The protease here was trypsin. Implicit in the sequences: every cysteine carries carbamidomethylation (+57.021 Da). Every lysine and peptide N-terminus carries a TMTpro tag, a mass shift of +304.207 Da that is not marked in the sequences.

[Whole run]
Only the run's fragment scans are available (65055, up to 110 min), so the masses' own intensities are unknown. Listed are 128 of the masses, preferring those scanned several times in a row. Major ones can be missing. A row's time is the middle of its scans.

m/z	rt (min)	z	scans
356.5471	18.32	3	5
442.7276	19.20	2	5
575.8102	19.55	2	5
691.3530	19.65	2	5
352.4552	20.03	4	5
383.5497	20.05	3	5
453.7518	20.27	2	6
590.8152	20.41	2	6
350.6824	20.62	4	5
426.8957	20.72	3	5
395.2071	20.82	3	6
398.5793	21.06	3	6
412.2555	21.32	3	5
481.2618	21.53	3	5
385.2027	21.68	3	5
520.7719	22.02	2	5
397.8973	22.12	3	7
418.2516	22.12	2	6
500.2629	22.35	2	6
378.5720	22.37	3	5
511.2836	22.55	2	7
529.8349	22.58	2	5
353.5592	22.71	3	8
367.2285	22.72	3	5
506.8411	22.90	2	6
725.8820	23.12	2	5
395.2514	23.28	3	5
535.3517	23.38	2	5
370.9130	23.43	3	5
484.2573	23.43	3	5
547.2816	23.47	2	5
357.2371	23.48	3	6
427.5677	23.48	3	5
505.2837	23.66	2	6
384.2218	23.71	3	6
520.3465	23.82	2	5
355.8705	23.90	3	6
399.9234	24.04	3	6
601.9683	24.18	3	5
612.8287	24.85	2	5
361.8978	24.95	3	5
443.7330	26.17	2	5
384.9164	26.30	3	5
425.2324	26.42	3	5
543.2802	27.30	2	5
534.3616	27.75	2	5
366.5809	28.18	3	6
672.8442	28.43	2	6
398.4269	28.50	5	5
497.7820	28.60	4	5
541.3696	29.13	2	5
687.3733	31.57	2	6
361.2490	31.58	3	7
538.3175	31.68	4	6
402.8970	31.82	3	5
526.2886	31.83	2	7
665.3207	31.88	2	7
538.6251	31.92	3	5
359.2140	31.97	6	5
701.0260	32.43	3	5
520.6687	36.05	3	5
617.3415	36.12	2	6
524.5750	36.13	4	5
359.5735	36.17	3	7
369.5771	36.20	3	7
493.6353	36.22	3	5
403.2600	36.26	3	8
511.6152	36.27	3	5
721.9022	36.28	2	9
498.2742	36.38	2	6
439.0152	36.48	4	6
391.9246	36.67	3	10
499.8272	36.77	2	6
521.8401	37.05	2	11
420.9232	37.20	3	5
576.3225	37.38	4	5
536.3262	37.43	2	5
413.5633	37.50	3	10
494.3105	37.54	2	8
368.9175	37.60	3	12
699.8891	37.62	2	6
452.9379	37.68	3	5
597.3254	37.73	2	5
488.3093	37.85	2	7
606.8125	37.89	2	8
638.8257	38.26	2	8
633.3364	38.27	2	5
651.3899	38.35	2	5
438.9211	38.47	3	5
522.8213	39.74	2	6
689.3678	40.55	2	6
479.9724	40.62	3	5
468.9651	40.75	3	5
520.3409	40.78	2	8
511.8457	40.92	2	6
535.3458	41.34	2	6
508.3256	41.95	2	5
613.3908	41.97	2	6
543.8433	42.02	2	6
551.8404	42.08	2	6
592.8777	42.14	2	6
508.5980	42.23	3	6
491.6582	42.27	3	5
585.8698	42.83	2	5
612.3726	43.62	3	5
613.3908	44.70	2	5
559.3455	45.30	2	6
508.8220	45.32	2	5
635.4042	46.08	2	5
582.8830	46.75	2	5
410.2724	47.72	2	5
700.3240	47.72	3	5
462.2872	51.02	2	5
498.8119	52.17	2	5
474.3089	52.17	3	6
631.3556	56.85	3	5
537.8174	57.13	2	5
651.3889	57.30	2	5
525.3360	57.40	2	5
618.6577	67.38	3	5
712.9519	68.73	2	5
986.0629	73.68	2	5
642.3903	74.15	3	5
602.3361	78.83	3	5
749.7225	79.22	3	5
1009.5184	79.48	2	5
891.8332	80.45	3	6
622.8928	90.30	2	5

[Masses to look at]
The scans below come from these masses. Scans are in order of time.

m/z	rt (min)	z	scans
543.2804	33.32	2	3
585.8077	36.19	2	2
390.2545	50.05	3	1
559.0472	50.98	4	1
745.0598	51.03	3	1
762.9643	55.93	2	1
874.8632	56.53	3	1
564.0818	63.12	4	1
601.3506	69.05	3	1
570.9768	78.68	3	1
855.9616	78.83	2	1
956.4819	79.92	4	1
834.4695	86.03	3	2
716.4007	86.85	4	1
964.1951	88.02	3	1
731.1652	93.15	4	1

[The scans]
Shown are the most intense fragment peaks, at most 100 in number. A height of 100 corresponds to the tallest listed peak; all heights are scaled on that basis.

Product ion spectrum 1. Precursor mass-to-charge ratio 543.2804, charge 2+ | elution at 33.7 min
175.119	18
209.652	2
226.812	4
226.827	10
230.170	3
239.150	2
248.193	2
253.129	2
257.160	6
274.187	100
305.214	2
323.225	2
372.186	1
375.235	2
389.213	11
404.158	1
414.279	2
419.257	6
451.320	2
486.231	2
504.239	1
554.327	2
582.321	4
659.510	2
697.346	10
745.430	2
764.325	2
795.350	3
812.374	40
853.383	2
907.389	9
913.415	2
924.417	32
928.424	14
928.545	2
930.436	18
Top candidate: unknown

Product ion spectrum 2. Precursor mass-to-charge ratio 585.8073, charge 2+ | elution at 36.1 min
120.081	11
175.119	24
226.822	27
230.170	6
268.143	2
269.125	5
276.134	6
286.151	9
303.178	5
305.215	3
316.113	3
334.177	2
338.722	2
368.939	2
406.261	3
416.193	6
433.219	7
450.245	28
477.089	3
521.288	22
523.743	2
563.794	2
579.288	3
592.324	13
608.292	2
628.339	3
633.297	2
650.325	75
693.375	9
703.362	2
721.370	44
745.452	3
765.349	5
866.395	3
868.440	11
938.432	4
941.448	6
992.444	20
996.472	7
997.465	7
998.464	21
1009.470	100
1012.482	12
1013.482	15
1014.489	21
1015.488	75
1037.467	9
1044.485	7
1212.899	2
Top candidate: TDAEFQR
Estimated probability: 99%
Fragment ions: 175.119 is y1+ | 303.178 is y2+ | 450.245 is y3+ | 579.288 is y4+ | 650.325 is y5+ | 765.349 is y6+ | 406.261 is b1+ | 521.288 is b2+ | 592.324 is b3+ | 721.370 is b4+ | 868.440 is b5+ | 286.151 is y2-NH3+ | 433.219 is y3-NH3+ | 633.297 is y5-NH3+ | 703.362 is b4-H2O+ | 693.375 is a4+ | 276.134 is int FQ | 316.113 is int DAE | 120.081 is immonium F | 305.215 is cleaved tag

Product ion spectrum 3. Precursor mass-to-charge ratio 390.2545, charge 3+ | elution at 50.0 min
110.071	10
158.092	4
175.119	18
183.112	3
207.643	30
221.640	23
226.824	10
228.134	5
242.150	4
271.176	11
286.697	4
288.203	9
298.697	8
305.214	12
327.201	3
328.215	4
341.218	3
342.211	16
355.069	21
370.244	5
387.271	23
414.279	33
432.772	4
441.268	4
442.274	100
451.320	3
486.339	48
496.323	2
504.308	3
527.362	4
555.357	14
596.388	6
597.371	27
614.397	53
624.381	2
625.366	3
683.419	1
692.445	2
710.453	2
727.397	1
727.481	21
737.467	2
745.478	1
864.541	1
Top candidate: HIQVVLR
Estimated probability: 99%
Fragment ions: 175.119 is y1+ | 288.203 is y2+ | 387.271 is y3+ | 486.339 is y4+ | 614.397 is y5+ | 727.481 is y6+ | 442.274 is b1+ | 221.640 is b1++ | 555.357 is b2+ | 683.419 is b3+ | 342.211 is b3++ | 158.092 is y1-NH3+ | 271.176 is y2-NH3+ | 370.244 is y3-NH3+ | 597.371 is y5-NH3+ | 710.453 is y6-NH3+ | 414.279 is a1+ | 527.362 is a2+ | 228.134 is int QV | 242.150 is int IQ | 327.201 is int QVV | 341.218 is int IQV | 110.071 is immonium H | 305.214 is cleaved tag

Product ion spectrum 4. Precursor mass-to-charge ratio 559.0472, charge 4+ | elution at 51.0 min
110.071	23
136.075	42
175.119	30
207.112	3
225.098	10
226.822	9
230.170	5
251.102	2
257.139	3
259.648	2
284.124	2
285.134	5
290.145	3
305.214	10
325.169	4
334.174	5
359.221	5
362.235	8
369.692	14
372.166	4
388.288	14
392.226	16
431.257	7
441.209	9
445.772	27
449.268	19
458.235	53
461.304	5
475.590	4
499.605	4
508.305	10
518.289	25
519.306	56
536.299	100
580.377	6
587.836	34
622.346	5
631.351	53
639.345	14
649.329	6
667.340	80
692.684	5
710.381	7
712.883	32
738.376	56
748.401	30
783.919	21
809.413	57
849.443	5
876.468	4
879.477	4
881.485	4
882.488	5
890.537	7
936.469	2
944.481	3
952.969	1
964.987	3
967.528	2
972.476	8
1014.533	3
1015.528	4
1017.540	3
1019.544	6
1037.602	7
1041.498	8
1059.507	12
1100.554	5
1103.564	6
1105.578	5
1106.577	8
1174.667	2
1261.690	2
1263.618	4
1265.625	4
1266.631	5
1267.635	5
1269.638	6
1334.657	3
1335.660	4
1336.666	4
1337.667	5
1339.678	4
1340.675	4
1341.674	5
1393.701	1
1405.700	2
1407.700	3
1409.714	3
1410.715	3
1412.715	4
Top candidate: GSSMAAYSHFKPADR
Estimated probability: 99%
Fragment ions: 175.119 is y1+ | 290.145 is y2+ | 458.235 is y4+ | 890.537 is y5+ | 445.772 is y5++ | 1037.602 is y6+ | 519.306 is y6++ | 1174.667 is y7+ | 587.836 is y7++ | 392.226 is y7+++ | 1261.690 is y8+ | 631.351 is y8++ | 712.883 is y9++ | 475.590 is y9+++ | 748.401 is y10++ | 783.919 is y11++ | 849.443 is y12++ | 936.469 is y14++ | 362.235 is b1+ | 449.268 is b2+ | 536.299 is b3+ | 667.340 is b4+ | 738.376 is b5+ | 809.413 is b6+ | 972.476 is b7+ | 1059.507 is b8+ | 441.209 is y4-NH3+ | 622.346 is y8-H2O++ | 431.257 is b2-H2O+ | 518.289 is b3-H2O+ | 649.329 is b4-H2O+ | 1041.498 is b8-H2O+ | 508.305 is a3+ | 639.345 is a4+ | 710.381 is a5+ | 944.481 is a7+ | 225.098 is int SH | 251.102 is int YS | 257.139 is int HF-CO | 284.124 is int PAD | 285.134 is int HF | 372.166 is int SHF | 580.377 is int FK | 110.071 is immonium H | 136.075 is immonium Y | 305.214 is cleaved tag

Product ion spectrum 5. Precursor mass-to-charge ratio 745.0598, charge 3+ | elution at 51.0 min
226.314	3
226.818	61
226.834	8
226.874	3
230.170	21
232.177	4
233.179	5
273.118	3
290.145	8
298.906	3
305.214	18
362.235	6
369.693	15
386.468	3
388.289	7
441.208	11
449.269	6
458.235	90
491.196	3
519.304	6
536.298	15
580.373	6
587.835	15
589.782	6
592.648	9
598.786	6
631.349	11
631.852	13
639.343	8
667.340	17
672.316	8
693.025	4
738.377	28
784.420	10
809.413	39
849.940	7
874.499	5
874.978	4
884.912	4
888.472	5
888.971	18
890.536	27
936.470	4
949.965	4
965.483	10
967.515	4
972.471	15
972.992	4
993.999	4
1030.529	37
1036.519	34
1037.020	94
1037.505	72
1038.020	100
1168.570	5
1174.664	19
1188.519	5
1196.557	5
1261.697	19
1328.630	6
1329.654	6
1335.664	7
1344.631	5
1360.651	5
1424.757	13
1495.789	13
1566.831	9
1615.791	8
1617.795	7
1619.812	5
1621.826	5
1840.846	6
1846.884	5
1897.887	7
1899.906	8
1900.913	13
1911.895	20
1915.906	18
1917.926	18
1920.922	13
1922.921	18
Same neutral mass as scan 4, in a different charge state and at about the same time. The peaks in common include scan 4's y4+, y5+, y6++, y7+, y7++, y8+, y8++ and y14++.
Top candidate: GSSMAAYSHFKPADR
Estimated probability: 99%
Fragment ions: 290.145 is y2+ | 458.235 is y4+ | 890.536 is y5+ | 519.304 is y6++ | 1174.664 is y7+ | 587.835 is y7++ | 1261.697 is y8+ | 631.349 is y8++ | 1424.757 is y9+ | 1495.789 is y10+ | 1566.831 is y11+ | 936.470 is y14++ | 362.235 is b1+ | 449.269 is b2+ | 536.298 is b3+ | 667.340 is b4+ | 738.377 is b5+ | 809.413 is b6+ | 972.471 is b7+ | 1196.557 is b9+ | 598.786 is b9++ | 672.316 is b10++ | 888.472 is b11++ | 273.118 is y2-NH3+ | 441.208 is y4-NH3+ | 589.782 is b9-H2O++ | 639.343 is a4+ | 1168.570 is a9+ | 305.214 is cleaved tag | 631.852 is y8++ M+1

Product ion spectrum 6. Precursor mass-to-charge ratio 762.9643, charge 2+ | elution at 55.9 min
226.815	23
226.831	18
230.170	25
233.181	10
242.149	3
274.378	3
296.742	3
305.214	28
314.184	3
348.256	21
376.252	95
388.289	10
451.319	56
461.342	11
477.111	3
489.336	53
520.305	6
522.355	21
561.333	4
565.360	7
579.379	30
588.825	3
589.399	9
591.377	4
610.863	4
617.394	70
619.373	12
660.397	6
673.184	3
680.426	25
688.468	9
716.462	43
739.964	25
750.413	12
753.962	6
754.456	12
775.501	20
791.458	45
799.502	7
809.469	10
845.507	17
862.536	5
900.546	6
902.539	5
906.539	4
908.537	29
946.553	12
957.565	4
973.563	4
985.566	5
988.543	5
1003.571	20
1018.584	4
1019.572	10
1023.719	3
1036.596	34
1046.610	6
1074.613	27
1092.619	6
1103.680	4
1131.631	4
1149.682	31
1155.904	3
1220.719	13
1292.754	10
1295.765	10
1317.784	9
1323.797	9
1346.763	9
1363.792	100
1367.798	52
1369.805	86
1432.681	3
Top candidate: unassigned

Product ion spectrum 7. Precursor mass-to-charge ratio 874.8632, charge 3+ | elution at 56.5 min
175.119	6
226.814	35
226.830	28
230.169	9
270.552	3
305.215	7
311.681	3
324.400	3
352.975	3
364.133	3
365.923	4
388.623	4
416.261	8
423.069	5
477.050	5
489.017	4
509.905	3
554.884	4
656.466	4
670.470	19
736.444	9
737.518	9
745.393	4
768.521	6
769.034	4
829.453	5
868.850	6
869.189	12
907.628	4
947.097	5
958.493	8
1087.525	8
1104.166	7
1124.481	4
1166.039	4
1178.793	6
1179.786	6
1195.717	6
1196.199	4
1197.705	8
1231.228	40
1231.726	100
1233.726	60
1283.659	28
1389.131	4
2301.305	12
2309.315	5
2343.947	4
Top candidate: KVAKPVEEVNAEIQR
Estimated probability: 99%
Fragment ions: 175.119 is y1+ | 416.261 is y3+ | 829.453 is y7+ | 958.493 is y8+ | 1087.525 is y9+ | 1283.659 is y11+ | 737.518 is b1+ | 907.628 is b3+ | 670.470 is b4++ | 768.521 is b6++ | 947.097 is b9++ | 1104.166 is b12++ | 868.850 is precursor-H2O+++ | 869.189 is precursor-NH3+++ | 305.215 is cleaved tag

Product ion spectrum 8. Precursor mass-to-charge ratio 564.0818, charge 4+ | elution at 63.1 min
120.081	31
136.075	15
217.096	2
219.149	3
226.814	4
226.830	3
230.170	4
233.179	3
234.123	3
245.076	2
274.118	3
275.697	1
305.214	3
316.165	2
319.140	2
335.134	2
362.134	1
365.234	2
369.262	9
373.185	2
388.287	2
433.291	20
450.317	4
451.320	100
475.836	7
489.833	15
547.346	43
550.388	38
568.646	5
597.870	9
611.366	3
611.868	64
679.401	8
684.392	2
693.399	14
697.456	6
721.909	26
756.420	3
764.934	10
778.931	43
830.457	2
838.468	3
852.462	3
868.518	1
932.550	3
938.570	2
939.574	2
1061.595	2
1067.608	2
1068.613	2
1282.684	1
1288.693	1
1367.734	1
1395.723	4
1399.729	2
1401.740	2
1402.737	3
Top candidate: KQIDEYGNFVK
Estimated probability: 99%
Fragment ions: 451.320 is y1+ | 550.388 is y2+ | 275.697 is y2++ | 697.456 is y3+ | 868.518 is y5+ | 369.262 is b1++ | 433.291 is b2++ | 489.833 is b3++ | 547.346 is b4++ | 611.868 is b5++ | 693.399 is b6++ | 721.909 is b7++ | 778.931 is b8++ | 852.462 is b9++ | 684.392 is b6-H2O++ | 245.076 is int DE | 319.140 is int GNF | 335.134 is int YGN | 120.081 is immonium F | 136.075 is immonium Y | 305.214 is cleaved tag

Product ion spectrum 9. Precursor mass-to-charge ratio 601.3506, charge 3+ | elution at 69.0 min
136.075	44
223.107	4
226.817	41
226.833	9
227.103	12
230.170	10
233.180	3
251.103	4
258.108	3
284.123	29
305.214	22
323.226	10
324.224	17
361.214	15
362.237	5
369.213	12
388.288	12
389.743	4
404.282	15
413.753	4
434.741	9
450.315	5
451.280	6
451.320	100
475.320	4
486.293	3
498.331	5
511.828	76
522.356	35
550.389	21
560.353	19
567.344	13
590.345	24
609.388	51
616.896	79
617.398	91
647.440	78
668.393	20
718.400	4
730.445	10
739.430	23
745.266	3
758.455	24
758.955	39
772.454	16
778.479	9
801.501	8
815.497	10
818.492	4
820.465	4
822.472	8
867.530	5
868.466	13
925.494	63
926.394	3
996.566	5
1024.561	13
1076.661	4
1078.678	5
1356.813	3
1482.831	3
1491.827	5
Top candidate: VYTAEGVMPVK
Estimated probability: 99%
Fragment ions: 451.320 is y1+ | 550.389 is y2+ | 647.440 is y3+ | 324.224 is y3++ | 778.479 is y4+ | 389.743 is y4++ | 404.282 is b1+ | 567.344 is b2+ | 668.393 is b3+ | 739.430 is b4+ | 868.466 is b5+ | 925.494 is b6+ | 1024.561 is b7+ | 996.566 is a7+ | 258.108 is int AEG | 136.075 is immonium Y | 305.214 is cleaved tag

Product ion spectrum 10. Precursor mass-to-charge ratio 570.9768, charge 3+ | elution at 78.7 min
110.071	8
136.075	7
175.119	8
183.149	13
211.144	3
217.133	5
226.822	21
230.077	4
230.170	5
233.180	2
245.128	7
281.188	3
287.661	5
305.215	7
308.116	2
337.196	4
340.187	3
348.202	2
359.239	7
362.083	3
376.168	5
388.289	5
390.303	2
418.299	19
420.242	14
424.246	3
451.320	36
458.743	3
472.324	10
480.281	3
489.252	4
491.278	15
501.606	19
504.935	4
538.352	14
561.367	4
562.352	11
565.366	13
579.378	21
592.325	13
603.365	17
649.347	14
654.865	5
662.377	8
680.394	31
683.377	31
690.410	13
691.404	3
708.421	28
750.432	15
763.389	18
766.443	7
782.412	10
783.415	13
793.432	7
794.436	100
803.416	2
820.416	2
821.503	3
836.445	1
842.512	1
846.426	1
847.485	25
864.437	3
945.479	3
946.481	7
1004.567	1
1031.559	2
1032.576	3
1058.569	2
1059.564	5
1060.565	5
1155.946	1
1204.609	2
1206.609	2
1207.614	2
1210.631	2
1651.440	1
Top candidate: DATGNTPFMLIAR
Estimated probability: 99%
Fragment ions: 175.119 is y1+ | 359.239 is y3+ | 472.324 is y4+ | 603.365 is y5+ | 750.432 is y6+ | 847.485 is y7+ | 424.246 is y7++ | 420.242 is b1+ | 491.278 is b2+ | 592.325 is b3+ | 649.347 is b4+ | 763.389 is b5+ | 864.437 is b6+ | 846.426 is b6-H2O+ | 836.445 is a6+ | 376.168 is int PFM | 489.252 is int PFML | 305.215 is cleaved tag

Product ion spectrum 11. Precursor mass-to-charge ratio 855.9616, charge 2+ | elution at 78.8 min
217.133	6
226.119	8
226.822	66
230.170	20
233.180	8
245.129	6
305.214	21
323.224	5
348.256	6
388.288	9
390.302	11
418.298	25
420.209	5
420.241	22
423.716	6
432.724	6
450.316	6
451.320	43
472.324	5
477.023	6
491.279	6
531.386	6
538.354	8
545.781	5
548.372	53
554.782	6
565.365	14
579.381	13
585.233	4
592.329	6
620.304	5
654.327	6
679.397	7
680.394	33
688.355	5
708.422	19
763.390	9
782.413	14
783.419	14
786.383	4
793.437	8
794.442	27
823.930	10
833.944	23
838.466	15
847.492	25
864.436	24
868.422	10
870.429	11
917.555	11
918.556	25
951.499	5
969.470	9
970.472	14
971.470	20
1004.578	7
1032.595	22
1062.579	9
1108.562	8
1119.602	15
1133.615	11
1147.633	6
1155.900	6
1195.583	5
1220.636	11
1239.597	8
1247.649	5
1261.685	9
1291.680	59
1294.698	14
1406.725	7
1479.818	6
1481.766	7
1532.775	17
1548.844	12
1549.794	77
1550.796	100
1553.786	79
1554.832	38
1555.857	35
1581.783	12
The same neutral mass as scan 10, in a different charge state and at about the same time. The peaks in common include that scan's b1+, b2+, b3+, b5+, b6+, y4+ and y7+.
Top candidate: DATGNTPFMLIAR
Estimated probability: 99%
Fragment ions: 472.324 is y4+ | 847.492 is y7+ | 1062.579 is y9+ | 1119.602 is y10+ | 1220.636 is y11+ | 1291.680 is y12+ | 420.241 is b1+ | 491.279 is b2+ | 592.329 is b3+ | 763.390 is b5+ | 864.436 is b6+ | 1108.562 is b8+ | 1239.597 is b9+ | 305.214 is cleaved tag
Likely interfering peptide: LFDNPLEQK/2 at m/z 856.50, with 451.320 is y1+ | 565.365 is b2+ | 579.381 is y2+ | 680.394 is b3+ | 708.422 is y3+ | 794.442 is b4+ | 918.556 is y5+ | 1004.578 is b6+ | 1032.595 is y6+ | 1133.615 is b7+ | 1147.633 is y7+ | 1294.698 is y8+

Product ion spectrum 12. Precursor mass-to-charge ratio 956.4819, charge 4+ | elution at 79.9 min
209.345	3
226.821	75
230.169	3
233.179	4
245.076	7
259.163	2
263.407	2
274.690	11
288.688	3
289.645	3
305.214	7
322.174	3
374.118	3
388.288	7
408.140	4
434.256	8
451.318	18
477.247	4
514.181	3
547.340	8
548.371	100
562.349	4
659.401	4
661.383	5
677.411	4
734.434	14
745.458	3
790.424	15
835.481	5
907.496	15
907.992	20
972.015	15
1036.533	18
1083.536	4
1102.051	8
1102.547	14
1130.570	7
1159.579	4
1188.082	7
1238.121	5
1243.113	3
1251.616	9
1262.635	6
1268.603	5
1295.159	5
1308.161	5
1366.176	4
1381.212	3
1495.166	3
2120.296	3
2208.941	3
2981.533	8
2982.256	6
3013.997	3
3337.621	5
Top candidate: EINEYEDALKEEMGGGQIDEETGEPK
Estimated probability: 99%
Fragment ions: 451.318 is y1+ | 548.371 is y2+ | 274.690 is y2++ | 677.411 is y3+ | 734.434 is y4+ | 835.481 is y5+ | 434.256 is b1+ | 547.340 is b2+ | 661.383 is b3+ | 790.424 is b4+ | 1268.603 is b8+ | 907.496 is b10++ | 972.015 is b11++ | 1036.533 is b12++ | 1102.051 is b13++ | 1130.570 is b14++ | 1251.616 is b17++ | 1308.161 is b18++ | 659.401 is y3-H2O+ | 1243.113 is b17-NH3++ | 245.076 is int ED | 374.118 is int DEE | 408.140 is int YED | 562.349 is int KE | 305.214 is cleaved tag | 907.992 is b10++ M+1 | 1102.547 is b13++ M+1

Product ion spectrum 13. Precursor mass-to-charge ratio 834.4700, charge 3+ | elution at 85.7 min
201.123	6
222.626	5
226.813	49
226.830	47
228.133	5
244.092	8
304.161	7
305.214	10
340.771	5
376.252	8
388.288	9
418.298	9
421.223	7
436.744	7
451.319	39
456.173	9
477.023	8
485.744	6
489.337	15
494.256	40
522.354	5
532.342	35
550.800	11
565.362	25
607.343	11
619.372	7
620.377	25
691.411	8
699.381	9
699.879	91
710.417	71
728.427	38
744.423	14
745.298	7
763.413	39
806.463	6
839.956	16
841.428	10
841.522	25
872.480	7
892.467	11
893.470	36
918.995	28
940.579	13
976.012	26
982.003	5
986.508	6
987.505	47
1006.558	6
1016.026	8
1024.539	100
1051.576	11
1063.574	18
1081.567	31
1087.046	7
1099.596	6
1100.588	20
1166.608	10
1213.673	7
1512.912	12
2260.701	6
Top candidate: LNPDQDLLNAYVIYNK
Estimated probability: 99%
Fragment ions: 451.319 is y1+ | 565.362 is y2+ | 728.427 is y3+ | 940.579 is y5+ | 418.298 is b1+ | 532.342 is b2+ | 744.423 is b4+ | 872.480 is b5+ | 987.505 is b6+ | 1100.588 is b7+ | 1213.673 is b8+ | 710.417 is y3-H2O+ | 806.463 is y11-H2O++ | 456.173 is int PDQD | 305.214 is cleaved tag
Likely interfering peptide: AIMASDLGLNPNSAGSDIRVPLPPLTEER/4 at m/z 835.20, with 304.161 is y2+ | 489.337 is b2+ | 620.377 is b3+ | 691.411 is b4+ | 893.470 is b6+ | 1006.558 is b7+ | 1051.576 is y9+ | 1063.574 is b8+

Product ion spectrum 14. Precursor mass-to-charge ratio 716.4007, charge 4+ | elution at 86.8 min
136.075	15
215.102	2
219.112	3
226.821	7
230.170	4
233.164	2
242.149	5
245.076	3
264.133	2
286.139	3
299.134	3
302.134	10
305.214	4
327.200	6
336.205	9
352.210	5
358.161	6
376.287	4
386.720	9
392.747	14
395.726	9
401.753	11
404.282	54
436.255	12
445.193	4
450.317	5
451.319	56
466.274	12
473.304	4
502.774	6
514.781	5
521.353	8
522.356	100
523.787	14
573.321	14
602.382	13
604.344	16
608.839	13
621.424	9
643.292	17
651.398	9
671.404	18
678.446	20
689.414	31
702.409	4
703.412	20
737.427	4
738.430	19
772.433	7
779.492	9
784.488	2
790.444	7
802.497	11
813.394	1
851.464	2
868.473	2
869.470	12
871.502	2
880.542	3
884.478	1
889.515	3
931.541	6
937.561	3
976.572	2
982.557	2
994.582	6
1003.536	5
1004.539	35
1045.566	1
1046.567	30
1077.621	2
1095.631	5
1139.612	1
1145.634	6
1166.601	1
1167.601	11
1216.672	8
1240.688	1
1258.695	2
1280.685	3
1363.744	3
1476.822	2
Top candidate: VPTSLEDVAFLQYTGGTTGVAK
Estimated probability: 99%
Fragment ions: 451.319 is y1+ | 522.356 is y2+ | 621.424 is y3+ | 678.446 is y4+ | 779.492 is y5+ | 880.542 is y6+ | 937.561 is y7+ | 994.582 is y8+ | 1095.631 is y9+ | 1258.695 is y10+ | 404.282 is b1+ | 602.382 is b3+ | 689.414 is b4+ | 802.497 is b5+ | 931.541 is b6+ | 1046.567 is b7+ | 1145.634 is b8+ | 1216.672 is b9+ | 1363.744 is b10+ | 1476.822 is b11+ | 976.572 is y8-H2O+ | 1077.621 is y9-H2O+ | 1240.688 is y10-H2O+ | 671.404 is b4-H2O+ | 784.488 is b5-H2O+ | 376.287 is a1+ | 215.102 is int DV | 219.112 is int AF | 242.149 is int LQ | 245.076 is int ED | 286.139 is int PTS | 358.161 is int LED | 445.193 is int SLED | 643.292 is int PTSLED | 136.075 is immonium Y | 305.214 is cleaved tag

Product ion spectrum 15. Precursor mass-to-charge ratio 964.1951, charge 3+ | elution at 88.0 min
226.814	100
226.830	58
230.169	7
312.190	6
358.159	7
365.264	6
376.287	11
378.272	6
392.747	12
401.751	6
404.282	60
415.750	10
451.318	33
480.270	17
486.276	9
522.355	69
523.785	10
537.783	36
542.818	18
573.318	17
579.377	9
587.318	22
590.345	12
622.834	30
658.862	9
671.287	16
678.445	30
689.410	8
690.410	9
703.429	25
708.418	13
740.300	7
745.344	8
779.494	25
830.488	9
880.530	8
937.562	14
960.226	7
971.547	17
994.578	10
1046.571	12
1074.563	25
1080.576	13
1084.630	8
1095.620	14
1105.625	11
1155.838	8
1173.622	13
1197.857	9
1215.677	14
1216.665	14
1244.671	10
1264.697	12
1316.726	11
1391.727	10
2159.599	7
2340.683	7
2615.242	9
Top candidate: VPTS(fo)LEDVAFLQYTGGTTGVAK
Estimated probability: 45%
Other possibilities: VPT(fo)SLEDVAFLQYTGGTTGVAK, 30%; another sequence or form, 25%
The fragments leave the site open.
Fragment ions under the best match: 451.318 is y1+ | 522.355 is y2+ | 678.445 is y4+ | 779.494 is y5+ | 880.530 is y6+ | 937.562 is y7+ | 994.578 is y8+ | 1095.620 is y9+ | 404.282 is b1+ | 830.488 is b5+ | 1074.563 is b7+ | 1173.622 is b8+ | 1244.671 is b9+ | 1391.727 is b10+ | 376.287 is a1+ | 1046.571 is a7+ | 1216.665 is a9+ | 358.159 is int S(fo)LE | 671.287 is int PTS(fo)LED

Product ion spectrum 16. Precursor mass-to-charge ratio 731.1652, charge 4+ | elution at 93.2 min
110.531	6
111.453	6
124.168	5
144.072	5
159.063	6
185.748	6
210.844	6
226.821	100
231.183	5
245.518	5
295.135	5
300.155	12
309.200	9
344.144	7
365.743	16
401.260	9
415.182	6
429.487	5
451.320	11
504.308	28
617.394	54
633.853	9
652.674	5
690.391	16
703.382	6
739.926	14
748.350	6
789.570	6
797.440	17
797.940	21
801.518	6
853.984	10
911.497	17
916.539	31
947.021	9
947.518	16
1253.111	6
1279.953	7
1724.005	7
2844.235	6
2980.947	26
Top candidate: AQLLADLADLDVLSTEDLKNR
Estimated probability: 99%
Fragment ions: 633.853 is y8++ | 690.391 is y9++ | 739.926 is y10++ | 797.440 is y11++ | 853.984 is y12++ | 911.497 is y13++ | 947.021 is y14++ | 504.308 is b2+ | 617.394 is b3+ | 801.518 is b5+ | 916.539 is b6+ | 300.155 is int LAD | 344.144 is int DLD | 415.182 is int DLAD | 797.940 is y11++ M+1 | 947.518 is y14++ M+1

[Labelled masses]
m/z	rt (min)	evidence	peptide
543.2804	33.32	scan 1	unknown
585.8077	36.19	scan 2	TDAEFQR
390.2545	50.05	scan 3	HIQVVLR
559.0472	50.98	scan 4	GSSMAAYSHFKPADR
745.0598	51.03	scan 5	GSSMAAYSHFKPADR
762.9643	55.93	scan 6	unknown
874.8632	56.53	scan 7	KVAKPVEEVNAEIQR
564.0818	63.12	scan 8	KQIDEYGNFVK
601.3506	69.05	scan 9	VYTAEGVMPVK
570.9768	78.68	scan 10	DATGNTPFMLIAR
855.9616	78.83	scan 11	DATGNTPFMLIAR
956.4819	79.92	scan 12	EINEYEDALKEEMGGGQIDEETGEPK
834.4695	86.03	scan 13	LNPDQDLLNAYVIYNK
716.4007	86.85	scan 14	VPTSLEDVAFLQYTGGTTGVAK
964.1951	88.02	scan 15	VPTS(fo)LEDVAFLQYTGGTTGVAK (only a guess)
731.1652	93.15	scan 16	AQLLADLADLDVLSTEDLKNR